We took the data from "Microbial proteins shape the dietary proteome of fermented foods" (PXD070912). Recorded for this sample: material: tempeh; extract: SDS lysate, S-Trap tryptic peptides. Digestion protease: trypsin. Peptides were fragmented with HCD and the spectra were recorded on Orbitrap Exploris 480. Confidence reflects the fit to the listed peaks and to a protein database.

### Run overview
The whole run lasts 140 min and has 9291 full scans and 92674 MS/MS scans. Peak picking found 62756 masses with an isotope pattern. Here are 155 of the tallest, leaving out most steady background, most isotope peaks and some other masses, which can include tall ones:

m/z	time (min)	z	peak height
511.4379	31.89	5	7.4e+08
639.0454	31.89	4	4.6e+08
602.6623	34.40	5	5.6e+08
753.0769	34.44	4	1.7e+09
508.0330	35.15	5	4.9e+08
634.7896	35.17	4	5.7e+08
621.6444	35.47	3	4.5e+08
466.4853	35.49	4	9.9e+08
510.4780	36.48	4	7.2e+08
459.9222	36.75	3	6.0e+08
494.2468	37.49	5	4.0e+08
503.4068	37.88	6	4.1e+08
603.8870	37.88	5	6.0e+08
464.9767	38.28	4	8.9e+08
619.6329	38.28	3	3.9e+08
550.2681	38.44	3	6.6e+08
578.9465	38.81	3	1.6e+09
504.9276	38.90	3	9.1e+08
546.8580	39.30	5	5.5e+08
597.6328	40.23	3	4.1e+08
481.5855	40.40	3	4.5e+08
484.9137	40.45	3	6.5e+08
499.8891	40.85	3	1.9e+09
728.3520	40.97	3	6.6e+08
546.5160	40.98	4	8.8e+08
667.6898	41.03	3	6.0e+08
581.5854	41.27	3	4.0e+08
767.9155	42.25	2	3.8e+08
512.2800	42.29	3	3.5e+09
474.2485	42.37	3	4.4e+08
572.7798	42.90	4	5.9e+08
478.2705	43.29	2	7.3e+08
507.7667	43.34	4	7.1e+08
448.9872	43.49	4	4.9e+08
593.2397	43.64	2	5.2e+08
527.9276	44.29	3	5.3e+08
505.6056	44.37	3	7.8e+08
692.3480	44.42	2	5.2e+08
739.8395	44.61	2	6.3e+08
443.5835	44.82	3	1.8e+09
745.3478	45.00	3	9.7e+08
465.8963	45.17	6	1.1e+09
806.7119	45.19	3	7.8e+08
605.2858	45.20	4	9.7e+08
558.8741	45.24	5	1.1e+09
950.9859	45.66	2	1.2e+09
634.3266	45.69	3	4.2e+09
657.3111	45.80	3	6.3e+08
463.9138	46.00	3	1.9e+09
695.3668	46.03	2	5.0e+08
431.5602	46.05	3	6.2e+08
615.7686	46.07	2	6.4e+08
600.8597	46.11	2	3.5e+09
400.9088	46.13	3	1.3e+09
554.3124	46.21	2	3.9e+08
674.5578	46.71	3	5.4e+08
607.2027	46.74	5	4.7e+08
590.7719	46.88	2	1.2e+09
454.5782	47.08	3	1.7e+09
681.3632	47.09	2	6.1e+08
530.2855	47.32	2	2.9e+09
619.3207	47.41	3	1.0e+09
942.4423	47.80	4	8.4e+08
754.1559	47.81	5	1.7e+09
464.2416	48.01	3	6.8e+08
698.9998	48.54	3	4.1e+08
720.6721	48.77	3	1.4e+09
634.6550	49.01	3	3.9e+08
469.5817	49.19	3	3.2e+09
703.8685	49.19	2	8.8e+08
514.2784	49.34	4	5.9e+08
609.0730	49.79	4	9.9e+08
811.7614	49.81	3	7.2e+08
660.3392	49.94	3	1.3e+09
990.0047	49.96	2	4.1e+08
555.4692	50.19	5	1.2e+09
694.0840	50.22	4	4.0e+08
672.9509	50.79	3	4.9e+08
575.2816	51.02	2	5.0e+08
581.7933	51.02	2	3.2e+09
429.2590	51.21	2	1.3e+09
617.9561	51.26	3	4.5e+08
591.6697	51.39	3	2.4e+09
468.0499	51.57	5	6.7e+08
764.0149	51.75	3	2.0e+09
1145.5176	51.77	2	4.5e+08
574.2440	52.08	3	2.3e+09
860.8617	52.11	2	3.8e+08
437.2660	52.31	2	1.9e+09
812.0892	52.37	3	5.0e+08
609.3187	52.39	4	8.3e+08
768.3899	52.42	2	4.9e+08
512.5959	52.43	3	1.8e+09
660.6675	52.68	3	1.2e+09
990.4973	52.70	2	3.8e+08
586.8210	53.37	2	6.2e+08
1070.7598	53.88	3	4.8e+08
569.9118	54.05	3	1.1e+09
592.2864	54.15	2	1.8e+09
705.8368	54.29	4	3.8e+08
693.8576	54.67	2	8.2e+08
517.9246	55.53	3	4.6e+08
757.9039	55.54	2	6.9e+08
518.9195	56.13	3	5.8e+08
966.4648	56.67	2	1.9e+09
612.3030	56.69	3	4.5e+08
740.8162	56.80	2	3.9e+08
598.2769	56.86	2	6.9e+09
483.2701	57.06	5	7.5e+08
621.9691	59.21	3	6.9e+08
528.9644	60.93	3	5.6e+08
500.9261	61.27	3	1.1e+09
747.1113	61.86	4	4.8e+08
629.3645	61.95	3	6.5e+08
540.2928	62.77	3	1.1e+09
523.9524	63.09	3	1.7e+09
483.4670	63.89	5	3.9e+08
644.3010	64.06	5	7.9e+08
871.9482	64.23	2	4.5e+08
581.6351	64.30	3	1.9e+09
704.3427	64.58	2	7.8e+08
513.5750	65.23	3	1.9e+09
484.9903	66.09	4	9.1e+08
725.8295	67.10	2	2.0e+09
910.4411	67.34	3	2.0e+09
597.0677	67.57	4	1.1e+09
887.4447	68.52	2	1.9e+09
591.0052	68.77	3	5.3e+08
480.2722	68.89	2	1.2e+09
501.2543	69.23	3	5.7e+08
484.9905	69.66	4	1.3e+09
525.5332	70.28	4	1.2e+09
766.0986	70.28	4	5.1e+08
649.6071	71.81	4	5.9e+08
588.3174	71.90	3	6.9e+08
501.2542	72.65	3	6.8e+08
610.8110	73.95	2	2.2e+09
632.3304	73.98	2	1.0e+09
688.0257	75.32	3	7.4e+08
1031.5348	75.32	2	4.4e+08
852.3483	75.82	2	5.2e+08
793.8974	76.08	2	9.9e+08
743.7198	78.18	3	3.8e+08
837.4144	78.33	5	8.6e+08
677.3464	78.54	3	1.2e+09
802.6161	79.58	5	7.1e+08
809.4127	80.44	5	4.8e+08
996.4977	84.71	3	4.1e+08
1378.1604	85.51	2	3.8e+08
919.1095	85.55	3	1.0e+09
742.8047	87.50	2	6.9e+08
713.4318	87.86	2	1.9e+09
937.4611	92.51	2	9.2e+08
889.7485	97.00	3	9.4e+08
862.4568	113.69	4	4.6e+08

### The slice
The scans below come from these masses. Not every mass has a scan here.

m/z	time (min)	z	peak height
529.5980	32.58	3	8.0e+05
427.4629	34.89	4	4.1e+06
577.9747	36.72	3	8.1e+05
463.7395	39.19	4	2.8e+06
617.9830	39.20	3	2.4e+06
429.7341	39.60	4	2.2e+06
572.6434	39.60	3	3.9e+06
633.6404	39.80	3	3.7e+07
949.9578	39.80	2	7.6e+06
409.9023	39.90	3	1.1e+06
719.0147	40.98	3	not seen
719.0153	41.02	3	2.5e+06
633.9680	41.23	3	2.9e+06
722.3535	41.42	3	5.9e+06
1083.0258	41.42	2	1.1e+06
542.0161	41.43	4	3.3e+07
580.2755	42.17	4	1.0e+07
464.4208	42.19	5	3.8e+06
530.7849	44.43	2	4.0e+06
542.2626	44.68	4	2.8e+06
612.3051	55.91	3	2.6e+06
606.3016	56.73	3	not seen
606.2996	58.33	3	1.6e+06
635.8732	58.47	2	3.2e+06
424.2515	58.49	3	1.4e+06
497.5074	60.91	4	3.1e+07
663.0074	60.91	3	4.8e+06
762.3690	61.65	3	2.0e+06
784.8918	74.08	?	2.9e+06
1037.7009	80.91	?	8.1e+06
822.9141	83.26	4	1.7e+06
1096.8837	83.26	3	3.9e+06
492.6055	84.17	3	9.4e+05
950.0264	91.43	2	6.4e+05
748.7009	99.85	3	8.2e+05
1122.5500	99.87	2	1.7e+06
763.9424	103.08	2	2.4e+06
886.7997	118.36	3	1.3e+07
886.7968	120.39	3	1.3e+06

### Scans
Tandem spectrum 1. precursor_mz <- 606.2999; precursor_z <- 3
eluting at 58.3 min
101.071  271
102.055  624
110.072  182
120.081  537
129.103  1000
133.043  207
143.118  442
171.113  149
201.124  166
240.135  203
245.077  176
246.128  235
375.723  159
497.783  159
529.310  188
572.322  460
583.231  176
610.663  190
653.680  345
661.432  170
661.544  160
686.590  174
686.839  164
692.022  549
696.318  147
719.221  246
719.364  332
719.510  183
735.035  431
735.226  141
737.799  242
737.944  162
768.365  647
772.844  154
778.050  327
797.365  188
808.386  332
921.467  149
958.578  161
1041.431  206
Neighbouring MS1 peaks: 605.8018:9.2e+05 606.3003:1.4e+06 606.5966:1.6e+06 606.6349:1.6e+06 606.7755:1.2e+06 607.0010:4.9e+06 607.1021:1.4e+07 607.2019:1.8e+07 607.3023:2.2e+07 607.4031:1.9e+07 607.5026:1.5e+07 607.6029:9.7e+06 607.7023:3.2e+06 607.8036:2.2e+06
Peak assignments:
ion	m/z
immonium Q	101.071
a_1	102.055
immonium H	110.072
a_2	201.124
b_4 2+	240.135
y_8	768.365
b_7	808.386
b_8	921.467
First choice: EVIHDVDIQPD(-18.01)DAAAAR
Chance of being right: 20%
Close rivals: EVIHDVDIQPDD(-18.01)AAAAR (confidence 20%); another sequence or form (confidence 60%)
Same sequence; the site is what is uncertain.

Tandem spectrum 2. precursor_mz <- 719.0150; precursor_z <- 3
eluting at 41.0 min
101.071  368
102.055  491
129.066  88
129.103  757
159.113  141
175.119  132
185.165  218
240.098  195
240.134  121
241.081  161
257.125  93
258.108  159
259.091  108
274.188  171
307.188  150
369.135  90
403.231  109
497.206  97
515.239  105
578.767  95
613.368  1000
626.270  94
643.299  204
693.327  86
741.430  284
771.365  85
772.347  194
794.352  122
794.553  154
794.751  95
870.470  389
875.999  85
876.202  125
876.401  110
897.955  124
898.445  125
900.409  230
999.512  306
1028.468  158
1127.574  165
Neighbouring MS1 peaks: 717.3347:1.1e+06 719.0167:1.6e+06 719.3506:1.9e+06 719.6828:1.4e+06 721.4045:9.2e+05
Peak assignments:
ion	m/z
immonium Q	101.071
immonium E	102.055
y_1	175.119
internal EQ-H2O	240.098
b_2-H2O	240.134
internal EE-H2O	241.081
internal QQ	257.125
internal EQ	258.108
internal EE	259.091
y_2	274.188
y_5 2+	307.188
y_3	403.231
b_9 2+	578.767
y_5	613.368
y_6	741.430
b_6	771.365
y_7	870.470
b_7	900.409
y_8	999.512
b_8	1028.468
y_9	1127.574
First choice: KEQQQEEQQEEQPLEVR
Chance of being right: 99%
Close rivals: none close

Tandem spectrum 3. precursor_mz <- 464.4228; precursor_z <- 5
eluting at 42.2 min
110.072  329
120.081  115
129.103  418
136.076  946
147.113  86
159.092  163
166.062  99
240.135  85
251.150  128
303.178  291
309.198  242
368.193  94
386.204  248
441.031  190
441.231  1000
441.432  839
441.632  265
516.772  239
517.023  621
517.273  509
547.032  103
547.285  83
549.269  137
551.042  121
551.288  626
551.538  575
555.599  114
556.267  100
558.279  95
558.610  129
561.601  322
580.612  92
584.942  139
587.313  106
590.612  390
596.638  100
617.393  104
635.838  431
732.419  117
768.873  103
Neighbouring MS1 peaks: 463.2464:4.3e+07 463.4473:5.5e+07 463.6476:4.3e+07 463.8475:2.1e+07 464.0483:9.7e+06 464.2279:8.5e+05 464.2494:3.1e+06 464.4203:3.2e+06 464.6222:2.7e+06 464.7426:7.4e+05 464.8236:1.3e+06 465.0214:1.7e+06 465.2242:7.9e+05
Peak assignments:
ion	m/z
immonium H	110.072
y_1-H2O	129.103
immonium Y	136.076
y_1	147.113
immonium W	159.092
b_2-H2O	240.135
y_4 2+	309.198
b_3-H2O	368.193
b_3	386.204
b_4	549.269
y_13 3+	561.601
y_9 2+	587.313
y_14 3+	590.612
y_4	617.393
y_10 2+	635.838
y_5	732.419
First choice: KEQYSC(+57.02)DHPPASWDWRKK
Chance of being right: 90%
Close rivals: none close

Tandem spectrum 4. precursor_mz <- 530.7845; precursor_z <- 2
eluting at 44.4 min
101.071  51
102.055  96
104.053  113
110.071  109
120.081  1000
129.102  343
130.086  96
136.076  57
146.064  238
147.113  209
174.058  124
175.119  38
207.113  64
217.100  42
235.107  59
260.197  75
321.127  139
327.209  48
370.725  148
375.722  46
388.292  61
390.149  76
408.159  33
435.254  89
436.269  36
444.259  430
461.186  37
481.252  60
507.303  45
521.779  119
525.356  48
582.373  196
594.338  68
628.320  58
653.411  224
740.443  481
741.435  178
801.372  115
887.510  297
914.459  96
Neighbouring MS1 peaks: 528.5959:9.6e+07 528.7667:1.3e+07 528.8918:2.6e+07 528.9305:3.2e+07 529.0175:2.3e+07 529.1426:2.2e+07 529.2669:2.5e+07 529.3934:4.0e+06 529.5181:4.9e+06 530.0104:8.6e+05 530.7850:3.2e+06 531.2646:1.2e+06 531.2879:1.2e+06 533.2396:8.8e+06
Peak assignments:
ion	m/z
immonium M	104.053
immonium H	110.071
immonium F	120.081
y_1-H2O	129.102
y_1-NH3	130.086
a_1	146.064
y_1	147.113
b_1	174.058
internal FS-CO	207.113
internal FS-H2O	217.100
internal FS	235.107
y_2	260.197
b_2	321.127
y_6 2+	327.209
y_7 2+	370.725
y_3	388.292
b_3-H2O	390.149
b_3	408.159
y_8-H2O 2+	435.254
internal GHKI	436.269
y_8 2+	444.259
b_4-H2O	461.186
p-H2O 2+	521.779
y_4	525.356
y_5	582.373
y_6	653.411
y_7	740.443
b_7	801.372
y_8	887.510
b_8	914.459
First choice: (+42.01)-MFSAGHKIK
Chance of being right: 99%
Close rivals: none close

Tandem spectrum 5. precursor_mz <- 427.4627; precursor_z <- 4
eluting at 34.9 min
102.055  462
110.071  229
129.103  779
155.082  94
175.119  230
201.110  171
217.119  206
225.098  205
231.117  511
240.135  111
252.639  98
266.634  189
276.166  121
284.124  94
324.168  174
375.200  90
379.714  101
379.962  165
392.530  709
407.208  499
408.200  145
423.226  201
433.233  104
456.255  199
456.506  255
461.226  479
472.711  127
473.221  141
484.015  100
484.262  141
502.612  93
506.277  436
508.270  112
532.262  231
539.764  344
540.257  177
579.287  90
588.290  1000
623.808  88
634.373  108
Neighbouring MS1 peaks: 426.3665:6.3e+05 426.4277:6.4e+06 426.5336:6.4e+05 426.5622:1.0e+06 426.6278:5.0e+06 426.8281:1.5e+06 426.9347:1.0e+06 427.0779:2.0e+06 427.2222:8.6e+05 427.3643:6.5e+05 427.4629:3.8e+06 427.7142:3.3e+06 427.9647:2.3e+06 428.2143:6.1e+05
Peak assignments:
ion	m/z
immonium E	102.055
immonium H	110.071
internal PG	155.082
y_1	175.119
b_2	225.098
b_4 2+	231.117
b_5 2+	266.634
y_2	276.166
internal PGE	284.124
b_3	324.168
y_10 3+	392.530
y_3	407.208
a_4	433.233
b_4	461.226
b_9 2+	472.711
y_4	506.277
b_5	532.262
y_9 2+	539.764
y_10-H2O 2+	579.287
y_10 2+	588.290
y_11 2+	623.808
y_5	634.373
First choice: SHVHAPGEEEKVMTR
Chance of being right: 99%
Close rivals: none close

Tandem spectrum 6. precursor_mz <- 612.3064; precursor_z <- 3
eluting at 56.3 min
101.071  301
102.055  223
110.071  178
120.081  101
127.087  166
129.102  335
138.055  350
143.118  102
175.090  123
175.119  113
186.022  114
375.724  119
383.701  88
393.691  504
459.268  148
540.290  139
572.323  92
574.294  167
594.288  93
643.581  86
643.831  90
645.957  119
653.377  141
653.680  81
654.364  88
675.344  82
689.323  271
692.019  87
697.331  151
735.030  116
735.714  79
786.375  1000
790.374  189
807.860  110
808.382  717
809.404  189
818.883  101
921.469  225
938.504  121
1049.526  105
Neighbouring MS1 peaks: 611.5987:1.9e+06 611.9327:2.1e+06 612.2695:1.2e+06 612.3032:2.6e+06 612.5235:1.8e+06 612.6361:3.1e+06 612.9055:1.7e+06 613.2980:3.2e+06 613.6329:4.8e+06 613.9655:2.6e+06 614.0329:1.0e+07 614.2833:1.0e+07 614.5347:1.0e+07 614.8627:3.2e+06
Peak assignments:
ion	m/z
immonium Q	101.071
a_1	102.055
immonium H	110.071
y_1	175.119
y_8 2+	393.691
y_5	459.268
y_6	574.294
b_5	594.288
b_6-H2O	675.344
y_7	689.323
y_8	786.375
b_7-H2O	790.374
b_7	808.382
b_8	921.469
b_9	1049.526
First choice: EVIHDVDIQPDDAAAAR
Chance of being right: 99%
Close rivals: none close

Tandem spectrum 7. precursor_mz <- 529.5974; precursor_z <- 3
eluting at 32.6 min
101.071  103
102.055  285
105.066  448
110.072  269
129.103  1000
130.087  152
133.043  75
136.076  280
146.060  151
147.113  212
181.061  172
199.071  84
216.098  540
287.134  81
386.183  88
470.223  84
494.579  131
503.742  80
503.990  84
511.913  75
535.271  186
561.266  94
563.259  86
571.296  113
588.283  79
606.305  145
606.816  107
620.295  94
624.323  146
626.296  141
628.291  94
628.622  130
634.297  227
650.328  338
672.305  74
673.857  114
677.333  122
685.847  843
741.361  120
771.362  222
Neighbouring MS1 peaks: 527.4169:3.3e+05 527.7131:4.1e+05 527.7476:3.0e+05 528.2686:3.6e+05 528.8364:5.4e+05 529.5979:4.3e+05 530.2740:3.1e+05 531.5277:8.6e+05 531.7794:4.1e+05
Peak assignments:
ion	m/z
immonium Q	101.071
immonium E	102.055
immonium H	110.072
y_1-H2O	129.103
y_1-NH3	130.087
immonium C(cam)	133.043
y_1	147.113
b_2-NH3	199.071
b_2	216.098
b_3	287.134
y_7 2+	386.183
y_5	563.259
y_10 2+	571.296
y_11 2+	606.816
y_6	634.297
y_12 2+	650.328
y_13-NH3 2+	677.333
y_13 2+	685.847
y_14-NH3 2+	741.361
y_7	771.362
First choice: SQASALEKHAAANC(+57.02)K selected as M+1
Chance of being right: 99%
Close rivals: none close

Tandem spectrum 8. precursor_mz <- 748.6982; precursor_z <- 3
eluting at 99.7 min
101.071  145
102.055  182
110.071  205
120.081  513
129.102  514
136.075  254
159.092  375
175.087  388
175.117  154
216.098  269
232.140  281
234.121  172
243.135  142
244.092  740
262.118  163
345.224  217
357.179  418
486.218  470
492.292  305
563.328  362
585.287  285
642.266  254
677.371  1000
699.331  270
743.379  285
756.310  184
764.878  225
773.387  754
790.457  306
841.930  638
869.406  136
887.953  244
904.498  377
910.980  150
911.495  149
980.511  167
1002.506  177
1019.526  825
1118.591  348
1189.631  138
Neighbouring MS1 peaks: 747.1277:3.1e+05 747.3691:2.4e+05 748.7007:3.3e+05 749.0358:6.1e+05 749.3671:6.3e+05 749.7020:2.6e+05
Peak assignments:
ion	m/z
immonium E	102.055
immonium F	120.081
y_1	175.117
a_2	216.098
y_2	232.140
internal EL	243.135
b_2	244.092
y_3	345.224
b_3	357.179
b_4	486.218
y_4	492.292
y_5	563.328
b_5	585.287
y_6	677.371
b_6	699.331
y_15-NH3 2+	764.878
y_15 2+	773.387
y_7	790.457
y_8	904.498
y_9-NH3	1002.506
y_9	1019.526
y_10	1118.591
y_11	1189.631
First choice: NELEVNPDGSAVDNLNAFLGR
Chance of being right: 99%
Close rivals: none close

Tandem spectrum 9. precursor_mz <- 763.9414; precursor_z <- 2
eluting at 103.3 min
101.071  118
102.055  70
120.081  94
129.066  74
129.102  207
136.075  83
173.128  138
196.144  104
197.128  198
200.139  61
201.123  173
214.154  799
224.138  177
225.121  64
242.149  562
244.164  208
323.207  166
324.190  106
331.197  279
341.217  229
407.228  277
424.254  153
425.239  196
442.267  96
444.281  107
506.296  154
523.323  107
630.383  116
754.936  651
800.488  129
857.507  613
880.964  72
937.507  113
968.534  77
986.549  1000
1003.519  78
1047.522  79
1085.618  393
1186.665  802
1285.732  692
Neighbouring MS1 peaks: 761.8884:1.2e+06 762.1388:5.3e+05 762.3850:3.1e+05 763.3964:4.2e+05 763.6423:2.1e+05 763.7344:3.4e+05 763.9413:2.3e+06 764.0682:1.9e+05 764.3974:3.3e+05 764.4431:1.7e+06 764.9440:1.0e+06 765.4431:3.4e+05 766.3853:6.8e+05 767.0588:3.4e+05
Peak assignments:
ion	m/z
a_1	101.071
immonium E	102.055
y_1-H2O	129.102
internal VT-CO	173.128
internal VT	201.123
a_2	214.154
b_2-H2O	224.138
b_2-NH3	225.121
b_2	242.149
y_2	244.164
b_3-H2O	323.207
b_3-NH3	324.190
y_3	331.197
b_3	341.217
b_4-H2O	424.254
b_4-NH3	425.239
b_4	442.267
y_4	444.281
b_5-H2O	523.323
y_6	630.383
p-H2O 2+	754.936
y_8	800.488
y_9	857.507
y_10-H2O	968.534
y_10	986.549
y_11	1085.618
y_12	1186.665
y_13	1285.732
First choice: QIVTVEGGLSVISPK
Chance of being right: 99%
Close rivals: none close

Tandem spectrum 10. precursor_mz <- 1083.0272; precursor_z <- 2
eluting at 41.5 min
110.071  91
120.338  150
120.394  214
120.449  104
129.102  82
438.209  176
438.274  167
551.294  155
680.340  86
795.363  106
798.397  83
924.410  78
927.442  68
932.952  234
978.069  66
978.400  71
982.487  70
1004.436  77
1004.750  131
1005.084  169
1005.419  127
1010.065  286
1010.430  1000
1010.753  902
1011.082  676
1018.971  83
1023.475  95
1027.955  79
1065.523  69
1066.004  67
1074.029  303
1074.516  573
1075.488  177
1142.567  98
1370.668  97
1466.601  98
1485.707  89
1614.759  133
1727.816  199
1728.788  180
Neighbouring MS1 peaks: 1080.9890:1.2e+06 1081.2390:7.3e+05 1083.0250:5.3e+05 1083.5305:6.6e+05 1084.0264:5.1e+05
Peak assignments:
ion	m/z
immonium H	110.071
y_1-H2O	129.102
b_4	438.209
y_3	438.274
b_5	551.294
b_6	680.340
b_7	795.363
y_7	798.397
b_8	924.410
y_8	927.442
y_16 2+	932.952
y_17 2+	982.487
b_9	1023.475
p-H2O 2+	1074.029
p-NH3 2+	1074.516
y_10	1142.567
y_12	1370.668
y_13	1485.707
y_14	1614.759
y_15	1727.816
First choice: NSVHLEDEVSKETSGDYKK
Chance of being right: 99%
Close rivals: none close

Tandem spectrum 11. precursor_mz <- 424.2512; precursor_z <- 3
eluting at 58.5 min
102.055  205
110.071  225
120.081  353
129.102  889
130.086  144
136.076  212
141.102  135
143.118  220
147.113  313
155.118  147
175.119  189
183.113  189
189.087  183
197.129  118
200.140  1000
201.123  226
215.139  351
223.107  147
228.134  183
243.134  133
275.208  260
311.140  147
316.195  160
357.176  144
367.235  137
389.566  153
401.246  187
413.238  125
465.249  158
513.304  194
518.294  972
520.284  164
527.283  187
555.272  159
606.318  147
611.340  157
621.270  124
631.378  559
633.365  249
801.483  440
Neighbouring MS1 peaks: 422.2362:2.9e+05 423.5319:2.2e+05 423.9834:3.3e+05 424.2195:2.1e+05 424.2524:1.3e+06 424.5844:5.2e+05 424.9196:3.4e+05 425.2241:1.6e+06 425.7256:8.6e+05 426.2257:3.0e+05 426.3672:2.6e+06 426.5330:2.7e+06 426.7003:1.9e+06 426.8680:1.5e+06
Peak assignments:
ion	m/z
immonium E	102.055
y_1-H2O	129.102
y_1-NH3	130.086
y_1	147.113
a_2	200.140
internal IE-CO	215.139
b_2	228.134
internal IE	243.134
y_2	275.208
y_6 2+	316.195
b_3	357.176
y_8 2+	401.246
internal IEIG	413.238
y_10-H2O 2+	513.304
y_5	518.294
b_5	527.283
y_6	631.378
y_8	801.483
First choice: NIEIGIIGADKK
Chance of being right: 99%
Close rivals: none close

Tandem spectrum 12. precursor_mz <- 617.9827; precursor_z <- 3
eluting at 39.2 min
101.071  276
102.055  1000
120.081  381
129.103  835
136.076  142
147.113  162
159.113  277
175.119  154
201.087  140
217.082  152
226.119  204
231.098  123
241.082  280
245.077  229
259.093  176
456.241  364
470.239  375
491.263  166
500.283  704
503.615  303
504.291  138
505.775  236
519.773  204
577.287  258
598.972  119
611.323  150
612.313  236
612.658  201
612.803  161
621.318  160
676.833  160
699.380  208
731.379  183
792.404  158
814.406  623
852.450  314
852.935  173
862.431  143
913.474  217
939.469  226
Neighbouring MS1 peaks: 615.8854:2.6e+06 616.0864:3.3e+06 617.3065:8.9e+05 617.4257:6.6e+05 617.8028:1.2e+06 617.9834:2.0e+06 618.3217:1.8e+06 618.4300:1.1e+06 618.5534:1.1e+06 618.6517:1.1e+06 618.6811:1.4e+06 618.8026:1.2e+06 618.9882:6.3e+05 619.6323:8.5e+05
Peak assignments:
ion	m/z
immonium Q	101.071
immonium E	102.055
b_2-H2O 2+	120.081
y_1-H2O	129.103
immonium Y	136.076
y_1	147.113
internal ES	217.082
internal QP	226.119
b_7 2+	470.239
y_4	500.283
b_8 2+	519.773
b_9 2+	577.287
b_5-H2O	611.323
y_10 2+	612.313
b_10 2+	612.803
b_11 2+	676.833
y_6	699.380
b_6	792.404
y_7	814.406
y_14 2+	862.431
y_8	913.474
b_7	939.469
First choice: KQRESYFVDAQPQQK
Chance of being right: 99%
Close rivals: none close

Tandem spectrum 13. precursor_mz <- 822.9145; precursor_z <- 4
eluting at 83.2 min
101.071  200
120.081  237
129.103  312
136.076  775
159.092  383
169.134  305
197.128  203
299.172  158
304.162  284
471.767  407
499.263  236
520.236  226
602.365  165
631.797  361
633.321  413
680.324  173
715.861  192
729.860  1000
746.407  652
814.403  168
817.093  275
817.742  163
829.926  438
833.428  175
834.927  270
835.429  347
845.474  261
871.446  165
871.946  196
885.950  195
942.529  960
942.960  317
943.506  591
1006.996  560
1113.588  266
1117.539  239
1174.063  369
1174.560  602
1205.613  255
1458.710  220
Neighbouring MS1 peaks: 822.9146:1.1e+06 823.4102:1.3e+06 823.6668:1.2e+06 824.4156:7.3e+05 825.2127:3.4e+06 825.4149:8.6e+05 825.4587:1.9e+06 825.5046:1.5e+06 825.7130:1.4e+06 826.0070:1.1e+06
Peak assignments:
ion	m/z
immonium Q	101.071
immonium Y	136.076
internal PV-CO	169.134
internal PV	197.128
y_2	304.162
y_8 2+	471.767
y_4	520.236
b_11 2+	631.797
y_5	633.321
b_12 2+	680.324
b_13 2+	729.860
y_6	746.407
b_15 2+	834.927
b_15 2+ isotope	835.429
y_7	845.474
y_8	942.529
b_17 2+	942.960
b_18 2+	1006.996
y_10	1113.588
b_21 2+	1174.063
b_21 2+ isotope	1174.560
b_13	1458.710
First choice: (+42.01)-AEAQLRDQHGNPVPLTDQYGNPVILTDER
Chance of being right: 90%
Close rivals: none close

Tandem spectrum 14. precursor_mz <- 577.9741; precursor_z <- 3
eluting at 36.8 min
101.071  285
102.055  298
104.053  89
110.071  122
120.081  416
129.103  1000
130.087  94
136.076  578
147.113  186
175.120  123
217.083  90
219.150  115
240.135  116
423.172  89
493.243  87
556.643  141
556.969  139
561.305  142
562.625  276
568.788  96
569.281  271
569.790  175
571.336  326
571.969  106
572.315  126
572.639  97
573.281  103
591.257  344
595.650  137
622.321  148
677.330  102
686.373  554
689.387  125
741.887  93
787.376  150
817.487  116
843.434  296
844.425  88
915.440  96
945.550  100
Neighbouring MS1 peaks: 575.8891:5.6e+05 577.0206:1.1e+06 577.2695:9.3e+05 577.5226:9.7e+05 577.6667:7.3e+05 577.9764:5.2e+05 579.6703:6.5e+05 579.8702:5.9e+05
Peak assignments:
ion	m/z
immonium Q	101.071
immonium E	102.055
immonium M	104.053
y_1-H2O	129.103
y_1-NH3	130.087
y_1	147.113
p-CH4SO 3+	556.643
y_10 2+	571.336
p-H2O 3+	571.969
b_5	591.257
y_6	689.387
b_7	787.376
y_7	817.487
b_8	915.440
y_8	945.550
First choice: M(+15.99)TARDPVQKELATQK
Chance of being right: 90%
Close rivals: none close

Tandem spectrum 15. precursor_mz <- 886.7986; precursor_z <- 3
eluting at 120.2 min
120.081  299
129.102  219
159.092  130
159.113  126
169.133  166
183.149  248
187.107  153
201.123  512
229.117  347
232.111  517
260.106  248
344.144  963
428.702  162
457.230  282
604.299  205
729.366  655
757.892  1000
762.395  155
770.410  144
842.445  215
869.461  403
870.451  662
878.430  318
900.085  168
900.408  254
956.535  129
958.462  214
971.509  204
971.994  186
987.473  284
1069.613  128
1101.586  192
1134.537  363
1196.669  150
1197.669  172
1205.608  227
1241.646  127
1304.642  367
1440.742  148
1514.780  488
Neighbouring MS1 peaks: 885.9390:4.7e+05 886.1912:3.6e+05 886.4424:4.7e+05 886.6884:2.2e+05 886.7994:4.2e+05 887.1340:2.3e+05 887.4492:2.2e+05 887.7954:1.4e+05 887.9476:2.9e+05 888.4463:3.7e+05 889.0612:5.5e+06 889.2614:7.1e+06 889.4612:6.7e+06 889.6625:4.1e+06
Peak assignments:
ion	m/z
immonium F	120.081
y_1-H2O	129.102
a_2	201.123
b_2	229.117
b_3	344.144
b_4	457.230
b_5	604.299
y_6	729.366
y_7	842.445
y_18 2+	971.509
y_20 2+	1101.586
y_11	1196.669
y_11 isotope	1197.669
y_13	1440.742
First choice: DLDIFLSSVDIN(+0.98)EGALLLPHFNSK
Chance of being right: 75%
Close rivals: another sequence or form (confidence 25%)

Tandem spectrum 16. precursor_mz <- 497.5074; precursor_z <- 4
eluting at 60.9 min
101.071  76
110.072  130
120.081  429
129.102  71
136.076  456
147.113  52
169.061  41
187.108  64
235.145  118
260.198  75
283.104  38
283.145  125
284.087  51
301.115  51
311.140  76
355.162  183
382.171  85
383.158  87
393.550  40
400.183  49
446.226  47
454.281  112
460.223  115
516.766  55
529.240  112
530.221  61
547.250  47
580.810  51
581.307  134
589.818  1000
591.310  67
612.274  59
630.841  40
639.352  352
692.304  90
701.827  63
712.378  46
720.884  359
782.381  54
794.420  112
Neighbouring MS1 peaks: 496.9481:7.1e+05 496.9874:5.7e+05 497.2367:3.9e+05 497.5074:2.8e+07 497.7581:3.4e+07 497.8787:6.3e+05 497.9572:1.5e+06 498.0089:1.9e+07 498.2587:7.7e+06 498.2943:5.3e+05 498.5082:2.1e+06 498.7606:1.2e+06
Peak assignments:
ion	m/z
a_1	101.071
immonium H	110.072
immonium F	120.081
y_1-H2O	129.102
immonium Y	136.076
y_1	147.113
b_2-NH3	169.061
y_2	260.198
b_3-H2O	283.104
internal FY-CO	283.145
b_3-NH3	284.087
b_3	301.115
internal FY	311.140
b_4-H2O	382.171
b_4-NH3	383.158
y_10 3+	393.550
b_4	400.183
y_4	454.281
b_5-H2O	529.240
b_5-NH3	530.221
b_5	547.250
y_10-H2O 2+	580.810
y_10-NH3 2+	581.307
y_10 2+	589.818
internal PRDEN	612.274
y_11-NH3 2+	630.841
y_11 2+	639.352
b_6-H2O	692.304
b_12-H2O 2+	701.827
y_12-NH3 2+	712.378
y_12 2+	720.884
y_13 2+	794.420
First choice: QGDVFYVPRDENLGHLK
Chance of being right: 75%
Close rivals: another sequence or form (confidence 25%)

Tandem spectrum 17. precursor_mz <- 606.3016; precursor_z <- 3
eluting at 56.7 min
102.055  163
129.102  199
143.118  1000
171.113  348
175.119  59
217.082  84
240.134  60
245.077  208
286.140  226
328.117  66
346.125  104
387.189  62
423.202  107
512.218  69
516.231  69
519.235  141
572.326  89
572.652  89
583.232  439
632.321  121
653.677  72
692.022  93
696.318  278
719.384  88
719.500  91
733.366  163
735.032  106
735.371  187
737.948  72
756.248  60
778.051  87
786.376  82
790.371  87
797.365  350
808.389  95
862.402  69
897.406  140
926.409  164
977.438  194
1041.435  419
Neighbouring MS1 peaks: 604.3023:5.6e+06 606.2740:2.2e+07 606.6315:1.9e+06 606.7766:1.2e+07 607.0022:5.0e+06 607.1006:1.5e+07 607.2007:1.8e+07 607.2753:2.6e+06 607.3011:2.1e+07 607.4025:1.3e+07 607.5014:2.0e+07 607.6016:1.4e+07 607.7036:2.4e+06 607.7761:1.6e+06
Peak assignments:
ion	m/z
a_1	102.055
y_1	175.119
b_4 2+	240.134
y_8	786.376
b_7	790.371
y_9-NH3	897.406
First choice: EVIHD(-18.01)VDIQPDDAAAAR
Chance of being right: 15%
Close rivals: EVIHDVD(-18.01)IQPDDAAAAR (confidence 15%); E(-18.01)VIHDVDIQPDDAAAAR (confidence 5%); another sequence or form (confidence 65%)
Same sequence; the site is what is uncertain.

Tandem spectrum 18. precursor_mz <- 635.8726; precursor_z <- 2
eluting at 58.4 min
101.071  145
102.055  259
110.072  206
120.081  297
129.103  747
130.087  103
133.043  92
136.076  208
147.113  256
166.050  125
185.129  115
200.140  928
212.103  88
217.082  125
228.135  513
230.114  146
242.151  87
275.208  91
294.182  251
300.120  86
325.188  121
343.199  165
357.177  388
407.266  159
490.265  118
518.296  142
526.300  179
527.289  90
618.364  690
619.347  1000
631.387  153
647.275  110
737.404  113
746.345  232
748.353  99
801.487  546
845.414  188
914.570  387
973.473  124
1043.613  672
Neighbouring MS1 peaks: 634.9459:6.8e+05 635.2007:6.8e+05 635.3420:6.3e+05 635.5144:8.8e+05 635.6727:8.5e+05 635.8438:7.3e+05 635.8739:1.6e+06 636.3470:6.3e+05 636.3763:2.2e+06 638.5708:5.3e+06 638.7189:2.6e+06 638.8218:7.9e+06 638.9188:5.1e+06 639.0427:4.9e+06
The same neutral mass as scan 11, at another charge and at about the same time. Shared peaks include scan 11's b_2, b_3, b_5, y_1, y_2, y_5, y_6 and y_8.
Peak assignments:
ion	m/z
immonium E	102.055
y_1-H2O	129.103
y_1-NH3	130.087
y_1	147.113
a_2	200.140
b_2	228.135
internal IGA	242.151
y_2	275.208
b_3	357.177
y_5	518.296
b_5	527.289
y_6	631.387
y_8	801.487
y_9	914.570
y_10	1043.613
First choice: NIEIGIIGADKK
Chance of being right: 99%
Close rivals: none close

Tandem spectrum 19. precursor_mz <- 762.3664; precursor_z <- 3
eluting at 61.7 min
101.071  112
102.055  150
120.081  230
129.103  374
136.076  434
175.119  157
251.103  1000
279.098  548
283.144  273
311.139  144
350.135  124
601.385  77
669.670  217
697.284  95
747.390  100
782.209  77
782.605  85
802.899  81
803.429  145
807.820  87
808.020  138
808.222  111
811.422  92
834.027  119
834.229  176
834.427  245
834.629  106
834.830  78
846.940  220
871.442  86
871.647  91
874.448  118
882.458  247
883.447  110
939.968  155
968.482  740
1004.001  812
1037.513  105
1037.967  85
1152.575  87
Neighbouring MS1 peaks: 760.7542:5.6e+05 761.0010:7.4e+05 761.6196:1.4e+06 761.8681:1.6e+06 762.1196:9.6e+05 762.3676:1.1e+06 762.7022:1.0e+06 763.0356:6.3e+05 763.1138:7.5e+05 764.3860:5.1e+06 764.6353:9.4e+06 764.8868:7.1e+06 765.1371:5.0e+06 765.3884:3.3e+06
Peak assignments:
ion	m/z
immonium Q	101.071
immonium Y	136.076
y_1	175.119
a_2	251.103
b_2	279.098
b_3	350.135
y_5	601.385
y_19 3+	669.670
y_13 2+	747.390
y_14-NH3 2+	802.899
y_14 2+	811.422
y_15 2+	846.940
y_16 2+	882.458
y_17 2+	939.968
y_18 2+	968.482
y_19 2+	1004.001
y_10	1152.575
First choice: DYAGDAAQNVKDYASDAVQKR
Chance of being right: 99%
Close rivals: none close

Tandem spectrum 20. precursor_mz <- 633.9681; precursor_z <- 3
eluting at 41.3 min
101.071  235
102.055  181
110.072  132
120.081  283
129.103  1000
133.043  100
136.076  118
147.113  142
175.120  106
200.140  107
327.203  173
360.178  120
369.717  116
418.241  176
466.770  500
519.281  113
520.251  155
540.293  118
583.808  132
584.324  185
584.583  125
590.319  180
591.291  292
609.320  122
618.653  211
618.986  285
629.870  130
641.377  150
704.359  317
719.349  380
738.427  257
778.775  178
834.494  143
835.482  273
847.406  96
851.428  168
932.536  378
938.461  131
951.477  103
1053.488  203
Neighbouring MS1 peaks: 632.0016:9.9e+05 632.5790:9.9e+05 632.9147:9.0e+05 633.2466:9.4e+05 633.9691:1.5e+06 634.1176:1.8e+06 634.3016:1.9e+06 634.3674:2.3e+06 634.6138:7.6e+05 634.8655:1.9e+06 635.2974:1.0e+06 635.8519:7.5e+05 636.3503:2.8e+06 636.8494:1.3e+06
Peak assignments:
ion	m/z
immonium Q	101.071
immonium E	102.055
immonium F	120.081
y_1-H2O	129.103
immonium Y	136.076
y_1	147.113
y_2-H2O	200.140
b_6 2+	360.178
y_5	519.281
b_4	520.251
y_6	590.319
b_5	591.291
y_7	704.359
b_6	719.349
b_7	847.406
y_8	851.428
y_9	938.461
y_10	1053.488
First choice: YRAEAQQN(+0.98)SFNATEAAK
Chance of being right: 95%
Close rivals: none close

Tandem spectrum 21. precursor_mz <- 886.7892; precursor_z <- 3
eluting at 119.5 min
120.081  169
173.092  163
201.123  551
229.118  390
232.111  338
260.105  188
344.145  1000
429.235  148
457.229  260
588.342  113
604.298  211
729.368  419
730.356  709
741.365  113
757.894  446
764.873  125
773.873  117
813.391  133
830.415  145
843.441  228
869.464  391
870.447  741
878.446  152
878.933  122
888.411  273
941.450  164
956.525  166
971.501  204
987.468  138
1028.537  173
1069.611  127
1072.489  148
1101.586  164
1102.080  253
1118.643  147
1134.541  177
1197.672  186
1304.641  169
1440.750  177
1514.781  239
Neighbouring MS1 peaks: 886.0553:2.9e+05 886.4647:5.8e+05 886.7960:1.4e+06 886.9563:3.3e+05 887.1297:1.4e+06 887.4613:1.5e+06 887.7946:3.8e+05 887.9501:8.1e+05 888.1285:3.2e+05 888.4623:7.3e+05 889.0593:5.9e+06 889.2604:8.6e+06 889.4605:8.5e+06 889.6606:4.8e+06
Peak assignments:
ion	m/z
immonium F	120.081
a_2	201.123
b_2	229.118
b_3	344.145
a_4	429.235
b_4	457.229
b_5	604.298
y_6	730.356
y_7	843.441
y_8	956.525
y_18 2+	971.501
y_9	1069.611
y_20 2+	1101.586
y_20 2+ isotope	1102.080
y_11	1197.672
y_13	1440.750
First choice: DLDIFLSSVDINEGALLLPHFN(+0.98)SK
Chance of being right: 75%
Close rivals: another sequence or form (confidence 25%)

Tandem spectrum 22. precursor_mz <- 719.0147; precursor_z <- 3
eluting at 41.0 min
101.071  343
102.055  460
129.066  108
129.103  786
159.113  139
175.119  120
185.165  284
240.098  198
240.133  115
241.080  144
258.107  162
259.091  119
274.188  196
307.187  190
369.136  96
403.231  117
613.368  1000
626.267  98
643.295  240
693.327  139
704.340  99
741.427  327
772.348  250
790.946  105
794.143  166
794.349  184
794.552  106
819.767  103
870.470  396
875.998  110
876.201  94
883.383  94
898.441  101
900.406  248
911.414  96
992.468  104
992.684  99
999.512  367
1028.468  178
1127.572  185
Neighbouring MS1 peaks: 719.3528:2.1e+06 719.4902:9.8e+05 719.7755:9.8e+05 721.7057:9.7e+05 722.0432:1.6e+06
Same precursor as scan 2 and at about the same time. Recurring here: scan 2's y_2, y_3, y_5, y_5 2+, y_6, y_7, y_8 and y_9.
Peak assignments:
ion	m/z
immonium Q	101.071
immonium E	102.055
y_1	175.119
internal EQ-H2O	240.098
b_2-H2O	240.133
internal EE-H2O	241.080
internal EQ	258.107
internal EE	259.091
y_2	274.188
y_5 2+	307.187
y_3	403.231
y_5	613.368
y_6	741.427
y_7	870.470
b_7-NH3	883.383
b_7	900.406
y_8	999.512
b_8	1028.468
y_9	1127.572
First choice: KEQQQEEQQEEQPLEVR
Chance of being right: 99%
Close rivals: none close

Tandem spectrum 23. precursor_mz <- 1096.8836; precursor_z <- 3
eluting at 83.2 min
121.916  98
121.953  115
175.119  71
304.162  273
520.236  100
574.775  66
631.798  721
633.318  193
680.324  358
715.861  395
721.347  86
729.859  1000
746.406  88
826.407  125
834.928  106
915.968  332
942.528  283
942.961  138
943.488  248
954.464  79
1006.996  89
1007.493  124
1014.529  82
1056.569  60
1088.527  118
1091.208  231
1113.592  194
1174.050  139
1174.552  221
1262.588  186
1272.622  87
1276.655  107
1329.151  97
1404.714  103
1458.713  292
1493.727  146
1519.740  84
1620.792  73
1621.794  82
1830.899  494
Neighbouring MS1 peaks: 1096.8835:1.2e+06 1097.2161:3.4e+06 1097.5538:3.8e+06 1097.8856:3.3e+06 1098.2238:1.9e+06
Same neutral mass as scan 13, in a different charge state and at about the same time. Shared peaks include that scan's b_18 2+, b_21 2+, y_2, y_4, y_5, y_6, y_8 and y_10.
Peak assignments:
ion	m/z
y_1	175.119
y_2	304.162
y_4	520.236
b_10 2+	574.775
b_11 2+	631.798
y_5	633.318
b_12 2+	680.324
b_13-NH3 2+	721.347
b_13 2+	729.859
y_6	746.406
b_7	826.407
b_15 2+	834.928
y_16 2+	915.968
y_8	942.528
b_17 2+	942.961
b_8	954.464
b_18 2+	1006.996
b_18 2+ isotope	1007.493
y_9	1056.569
b_19 2+	1088.527
p-NH3 3+	1091.208
y_10	1113.592
b_21 2+	1174.050
b_21 2+ isotope	1174.552
b_11	1262.588
y_11	1276.655
y_12	1404.714
b_13	1458.713
y_13	1519.740
y_14	1620.792
y_14 isotope	1621.794
First choice: (+42.01)-AEAQLRDQHGNPVPLTDQYGNPVILTDER
Chance of being right: 99%
Close rivals: none close

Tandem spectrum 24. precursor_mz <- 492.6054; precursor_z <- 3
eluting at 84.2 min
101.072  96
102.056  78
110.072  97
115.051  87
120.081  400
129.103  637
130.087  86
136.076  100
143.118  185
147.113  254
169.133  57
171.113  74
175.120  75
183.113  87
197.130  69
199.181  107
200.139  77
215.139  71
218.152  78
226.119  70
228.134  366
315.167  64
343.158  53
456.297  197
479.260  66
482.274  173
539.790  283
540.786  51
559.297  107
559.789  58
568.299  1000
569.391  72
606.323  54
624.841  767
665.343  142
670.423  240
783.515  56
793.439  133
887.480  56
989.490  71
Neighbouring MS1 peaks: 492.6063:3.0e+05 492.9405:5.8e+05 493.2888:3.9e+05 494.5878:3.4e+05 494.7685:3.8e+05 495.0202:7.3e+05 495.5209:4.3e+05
Peak assignments:
ion	m/z
b_2	115.051
immonium F	120.081
y_1-H2O	129.103
y_1-NH3	130.087
internal GL-CO	143.118
y_1	147.113
internal GL	171.113
y_3 2+	183.113
a_3	200.139
y_2	218.152
b_3	228.134
y_4	479.260
y_8 2+	482.274
y_9 2+	539.790
y_10-H2O 2+	559.297
y_10-NH3 2+	559.789
y_10 2+	568.299
y_11 2+	624.841
y_5	665.343
y_6	793.439
First choice: GGLLGDGIKWNFAK
Chance of being right: 99%
Close rivals: none close

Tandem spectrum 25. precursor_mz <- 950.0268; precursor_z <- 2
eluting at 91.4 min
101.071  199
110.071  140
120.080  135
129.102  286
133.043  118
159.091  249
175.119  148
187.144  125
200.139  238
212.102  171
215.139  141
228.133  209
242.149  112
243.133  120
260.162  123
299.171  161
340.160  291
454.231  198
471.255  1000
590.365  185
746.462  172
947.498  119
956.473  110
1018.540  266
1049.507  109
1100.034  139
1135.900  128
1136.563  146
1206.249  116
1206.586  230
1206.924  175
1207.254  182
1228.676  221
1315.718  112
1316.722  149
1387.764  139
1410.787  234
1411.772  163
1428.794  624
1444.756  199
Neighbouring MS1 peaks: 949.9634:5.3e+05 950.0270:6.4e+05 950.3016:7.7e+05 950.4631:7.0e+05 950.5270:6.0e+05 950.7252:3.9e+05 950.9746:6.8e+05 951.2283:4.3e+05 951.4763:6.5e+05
Peak assignments:
ion	m/z
immonium Q	101.071
immonium H	110.071
a_2	200.139
internal PN	212.102
b_2	228.133
y_2-H2O	242.149
y_2-NH3	243.133
y_2	260.162
internal IQG	299.171
internal PNQ	340.160
y_4-NH3	454.231
y_4	471.255
b_10	947.498
b_11	1018.540
b_13	1228.676
b_14	1315.718
y_13	1316.722
y_14	1387.764
b_15-H2O	1410.787
b_15-NH3	1411.772
b_15	1428.794
First choice: NIQGVAGLGHAPISLPNQL
Chance of being right: 99%
Close rivals: none close

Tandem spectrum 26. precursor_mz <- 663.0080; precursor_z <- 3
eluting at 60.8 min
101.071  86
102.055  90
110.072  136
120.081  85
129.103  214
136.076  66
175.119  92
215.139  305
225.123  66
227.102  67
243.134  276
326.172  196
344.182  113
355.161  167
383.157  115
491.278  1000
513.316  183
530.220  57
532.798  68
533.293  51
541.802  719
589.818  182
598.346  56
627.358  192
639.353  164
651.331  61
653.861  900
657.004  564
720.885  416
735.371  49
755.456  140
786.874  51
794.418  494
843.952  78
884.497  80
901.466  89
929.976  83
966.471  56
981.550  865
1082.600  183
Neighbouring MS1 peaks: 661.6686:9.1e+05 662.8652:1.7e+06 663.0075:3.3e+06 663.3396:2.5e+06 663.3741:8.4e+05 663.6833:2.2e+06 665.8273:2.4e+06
Peak assignments:
ion	m/z
a_1	101.071
immonium E	102.055
immonium H	110.072
immonium F	120.081
y_1-H2O	129.103
immonium Y	136.076
b_4-NH3	383.157
b_5-NH3	530.220
y_10 2+	589.818
y_11 2+	639.353
p-H2O 3+	657.004
y_12 2+	720.885
b_14-H2O 2+	786.874
y_13 2+	794.418
y_14 2+	843.952
y_15 2+	901.466
y_16 2+	929.976
First choice: QGDVFYVPRDENLGHLK
Chance of being right: 40%
Close rivals: another sequence or form (confidence 60%)

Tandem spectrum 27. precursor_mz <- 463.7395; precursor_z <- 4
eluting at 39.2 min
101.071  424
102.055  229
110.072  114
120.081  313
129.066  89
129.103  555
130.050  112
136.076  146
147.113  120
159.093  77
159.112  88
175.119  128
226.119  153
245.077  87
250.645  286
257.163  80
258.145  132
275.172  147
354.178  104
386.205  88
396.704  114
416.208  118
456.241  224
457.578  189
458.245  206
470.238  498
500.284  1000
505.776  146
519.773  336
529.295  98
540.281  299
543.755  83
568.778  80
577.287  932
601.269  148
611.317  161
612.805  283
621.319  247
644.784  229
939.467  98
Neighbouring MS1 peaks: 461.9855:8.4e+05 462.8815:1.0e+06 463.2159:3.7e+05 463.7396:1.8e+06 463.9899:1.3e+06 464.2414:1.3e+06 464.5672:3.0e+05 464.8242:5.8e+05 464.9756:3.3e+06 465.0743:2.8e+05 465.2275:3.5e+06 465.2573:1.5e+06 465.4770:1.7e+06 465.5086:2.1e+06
Same neutral mass as scan 12, at another charge and at about the same time. Recurring here: scan 12's b_7, b_7 2+, b_8 2+, b_9 2+, b_10 2+, y_1 and y_4.
Peak assignments:
ion	m/z
immonium Q	101.071
immonium E	102.055
b_2-H2O 2+	120.081
y_1-H2O	129.103
immonium Y	136.076
y_1	147.113
internal QP	226.119
y_4 2+	250.645
b_2	257.163
y_2-NH3	258.145
y_2	275.172
internal QPQ	354.178
y_3-NH3	386.205
b_6 2+	396.704
b_7 2+	470.238
y_4	500.284
b_8 2+	519.773
b_9-NH3 2+	568.778
b_9 2+	577.287
b_10 2+	612.805
b_7	939.467
First choice: KQRESYFVDAQPQQK
Chance of being right: 99%
Close rivals: none close

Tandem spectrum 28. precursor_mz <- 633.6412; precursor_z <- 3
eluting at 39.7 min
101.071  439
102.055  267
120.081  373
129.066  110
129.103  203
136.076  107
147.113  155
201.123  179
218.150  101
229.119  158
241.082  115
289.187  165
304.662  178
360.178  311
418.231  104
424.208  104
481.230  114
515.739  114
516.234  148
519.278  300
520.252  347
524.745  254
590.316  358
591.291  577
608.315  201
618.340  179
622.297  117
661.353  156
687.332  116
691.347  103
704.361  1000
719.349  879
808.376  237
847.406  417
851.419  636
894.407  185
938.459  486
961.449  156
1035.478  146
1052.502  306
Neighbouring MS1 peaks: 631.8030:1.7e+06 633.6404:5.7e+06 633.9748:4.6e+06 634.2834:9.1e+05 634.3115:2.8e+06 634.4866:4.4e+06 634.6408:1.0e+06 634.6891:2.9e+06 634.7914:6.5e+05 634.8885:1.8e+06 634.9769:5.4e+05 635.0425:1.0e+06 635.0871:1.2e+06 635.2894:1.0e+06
Compared with scan 20, the neutral mass is about 0.98 Da lighter. The peaks in common include scan 20's b_6 2+, b_7, y_1, y_5, y_6, y_7, y_8 and y_9. Shifted by that mass: that scan's y_10 to 1052.502.
Peak assignments:
ion	m/z
immonium Q	101.071
immonium E	102.055
immonium F	120.081
y_1-H2O	129.103
immonium Y	136.076
y_1	147.113
y_2-NH3	201.123
y_2	218.150
y_3	289.187
b_6 2+	360.178
y_4	418.231
b_7 2+	424.208
b_8 2+	481.230
b_9-H2O 2+	515.739
b_9-NH3 2+	516.234
y_5	519.278
b_4	520.252
b_9 2+	524.745
y_6	590.316
b_5	591.291
y_7-NH3	687.332
y_7	704.361
b_6	719.349
b_7	847.406
y_8	851.419
y_9	938.459
b_8	961.449
y_10-NH3	1035.478
y_10	1052.502
First choice: YRAEAQQNSFNATEAAK
Chance of being right: 99%
Close rivals: none close

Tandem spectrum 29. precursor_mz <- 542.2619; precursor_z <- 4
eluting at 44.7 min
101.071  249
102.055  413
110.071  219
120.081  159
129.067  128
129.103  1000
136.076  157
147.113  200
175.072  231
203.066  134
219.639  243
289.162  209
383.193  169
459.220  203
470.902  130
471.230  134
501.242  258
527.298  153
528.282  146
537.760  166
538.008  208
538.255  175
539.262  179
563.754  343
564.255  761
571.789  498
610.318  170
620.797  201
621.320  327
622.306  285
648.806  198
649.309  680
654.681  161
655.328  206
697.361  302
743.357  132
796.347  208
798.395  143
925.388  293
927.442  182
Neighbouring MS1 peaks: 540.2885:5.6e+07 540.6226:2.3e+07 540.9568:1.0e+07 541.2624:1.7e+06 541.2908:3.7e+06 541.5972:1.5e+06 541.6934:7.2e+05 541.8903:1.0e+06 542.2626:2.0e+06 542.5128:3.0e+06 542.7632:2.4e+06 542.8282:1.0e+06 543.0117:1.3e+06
Compared with scan 10, this peptide measures about 0.98 Da heavier. Recurring here: scan 10's y_7 and y_8. Shifted by that mass: scan 10's b_7 to 796.347, b_8 to 925.388.
Peak assignments:
ion	m/z
immonium E	102.055
immonium H	110.071
y_1-H2O	129.103
immonium Y	136.076
y_1	147.113
a_2	175.072
b_2	203.066
y_3 2+	219.639
y_9 2+	528.282
p-H2O 4+	537.760
p-NH3 4+	538.008
p-NH3 4+ isotope	538.255
y_10 2+	571.789
y_5	610.318
y_11 2+	621.320
y_16 3+	622.306
y_17 3+	655.328
y_6	697.361
y_13 2+	743.357
b_7	796.347
y_7	798.395
b_8	925.388
y_8	927.442
First choice: N(+0.98)SVHLEDEVSKETSGDYKK
Chance of being right: 95%
Close rivals: none close

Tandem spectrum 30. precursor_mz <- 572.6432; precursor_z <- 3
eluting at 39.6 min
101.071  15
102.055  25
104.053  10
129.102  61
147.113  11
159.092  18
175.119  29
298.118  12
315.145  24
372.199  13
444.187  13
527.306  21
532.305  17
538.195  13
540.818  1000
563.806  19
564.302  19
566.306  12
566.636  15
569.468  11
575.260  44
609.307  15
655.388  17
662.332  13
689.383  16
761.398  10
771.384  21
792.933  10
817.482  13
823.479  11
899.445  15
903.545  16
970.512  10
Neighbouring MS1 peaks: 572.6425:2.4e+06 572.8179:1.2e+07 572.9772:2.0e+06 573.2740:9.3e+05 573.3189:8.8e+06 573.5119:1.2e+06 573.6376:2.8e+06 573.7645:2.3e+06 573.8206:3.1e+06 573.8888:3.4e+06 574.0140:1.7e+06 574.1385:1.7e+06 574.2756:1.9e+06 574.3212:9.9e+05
Against scan 14, the neutral mass is about 15.99 Da lighter. The peaks in common include scan 14's y_1, y_6 and y_7. Shifted by that mass: that scan's b_5 to 575.260, b_7 to 771.384, b_8 to 899.445.
Peak assignments:
ion	m/z
immonium Q	101.071
immonium E	102.055
immonium M	104.053
y_1-H2O	129.102
y_1	147.113
p-H2O 3+	566.636
b_5	575.260
b_12-NH3 2+	662.332
y_6	689.383
b_7	771.384
y_14 2+	792.933
y_7	817.482
b_8	899.445
First choice: MTARDPVQKELATQK
Chance of being right: 90%
Close rivals: none close

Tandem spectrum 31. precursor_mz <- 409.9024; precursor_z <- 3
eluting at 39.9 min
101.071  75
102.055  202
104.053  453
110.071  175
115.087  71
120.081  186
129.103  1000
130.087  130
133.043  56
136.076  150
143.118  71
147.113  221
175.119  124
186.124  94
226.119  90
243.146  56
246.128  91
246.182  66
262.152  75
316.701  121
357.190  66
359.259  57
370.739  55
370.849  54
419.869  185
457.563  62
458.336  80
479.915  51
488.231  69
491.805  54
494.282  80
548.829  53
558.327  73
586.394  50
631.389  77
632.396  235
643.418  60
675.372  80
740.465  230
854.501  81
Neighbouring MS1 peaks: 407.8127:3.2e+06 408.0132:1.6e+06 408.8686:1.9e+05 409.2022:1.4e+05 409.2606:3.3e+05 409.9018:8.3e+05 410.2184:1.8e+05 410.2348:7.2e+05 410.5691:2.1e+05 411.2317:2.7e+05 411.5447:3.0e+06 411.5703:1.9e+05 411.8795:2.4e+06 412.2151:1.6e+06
Peak assignments:
ion	m/z
immonium Q	101.071
immonium M	104.053
y_1-H2O	129.103
y_1-NH3	130.087
y_1	147.113
y_2	246.182
internal NKN	357.190
y_7 2+	370.739
y_4	458.336
b_4	488.231
y_9 2+	491.805
y_10 2+	548.829
y_5	586.394
y_6	643.418
y_7	740.465
y_8	854.501
First choice: MNKNPGQVLVK
Chance of being right: 99%
Close rivals: none close

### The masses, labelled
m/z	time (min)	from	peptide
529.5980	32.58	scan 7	SQASALEKHAAANC(+57.02)K selected as M+1
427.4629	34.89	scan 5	SHVHAPGEEEKVMTR
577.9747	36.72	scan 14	M(+15.99)TARDPVQKELATQK
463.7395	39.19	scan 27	KQRESYFVDAQPQQK
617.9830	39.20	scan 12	KQRESYFVDAQPQQK
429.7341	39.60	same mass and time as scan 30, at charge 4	MTARDPVQKELATQK
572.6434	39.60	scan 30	MTARDPVQKELATQK
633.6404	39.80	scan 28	YRAEAQQNSFNATEAAK
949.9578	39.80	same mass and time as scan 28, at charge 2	YRAEAQQNSFNATEAAK
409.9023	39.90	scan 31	MNKNPGQVLVK
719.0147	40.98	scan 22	KEQQQEEQQEEQPLEVR
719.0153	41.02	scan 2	KEQQQEEQQEEQPLEVR
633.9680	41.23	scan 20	YRAEAQQN(+0.98)SFNATEAAK
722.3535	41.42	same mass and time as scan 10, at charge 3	NSVHLEDEVSKETSGDYKK
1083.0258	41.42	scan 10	NSVHLEDEVSKETSGDYKK
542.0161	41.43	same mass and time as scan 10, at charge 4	NSVHLEDEVSKETSGDYKK
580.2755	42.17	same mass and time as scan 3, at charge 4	KEQYSC(+57.02)DHPPASWDWRKK
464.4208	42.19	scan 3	KEQYSC(+57.02)DHPPASWDWRKK
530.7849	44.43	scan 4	(+42.01)-MFSAGHKIK
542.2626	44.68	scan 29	N(+0.98)SVHLEDEVSKETSGDYKK
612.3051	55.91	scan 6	EVIHDVDIQPDDAAAAR
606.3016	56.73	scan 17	EVIHD(-18.01)VDIQPDDAAAAR (only a guess)
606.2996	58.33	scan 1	EVIHDVDIQPD(-18.01)DAAAAR (only a guess)
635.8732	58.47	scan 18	NIEIGIIGADKK
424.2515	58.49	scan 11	NIEIGIIGADKK
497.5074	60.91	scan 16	QGDVFYVPRDENLGHLK (uncertain)
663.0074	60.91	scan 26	QGDVFYVPRDENLGHLK (only a guess)
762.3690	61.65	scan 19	DYAGDAAQNVKDYASDAVQKR
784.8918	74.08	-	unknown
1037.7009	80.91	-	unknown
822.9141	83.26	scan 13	(+42.01)-AEAQLRDQHGNPVPLTDQYGNPVILTDER
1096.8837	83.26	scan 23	(+42.01)-AEAQLRDQHGNPVPLTDQYGNPVILTDER
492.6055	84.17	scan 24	GGLLGDGIKWNFAK
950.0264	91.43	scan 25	NIQGVAGLGHAPISLPNQL
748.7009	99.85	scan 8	NELEVNPDGSAVDNLNAFLGR
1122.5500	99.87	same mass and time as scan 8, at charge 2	NELEVNPDGSAVDNLNAFLGR
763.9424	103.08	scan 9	QIVTVEGGLSVISPK
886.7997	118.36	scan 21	DLDIFLSSVDINEGALLLPHFN(+0.98)SK (uncertain)
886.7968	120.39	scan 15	DLDIFLSSVDIN(+0.98)EGALLLPHFNSK (uncertain)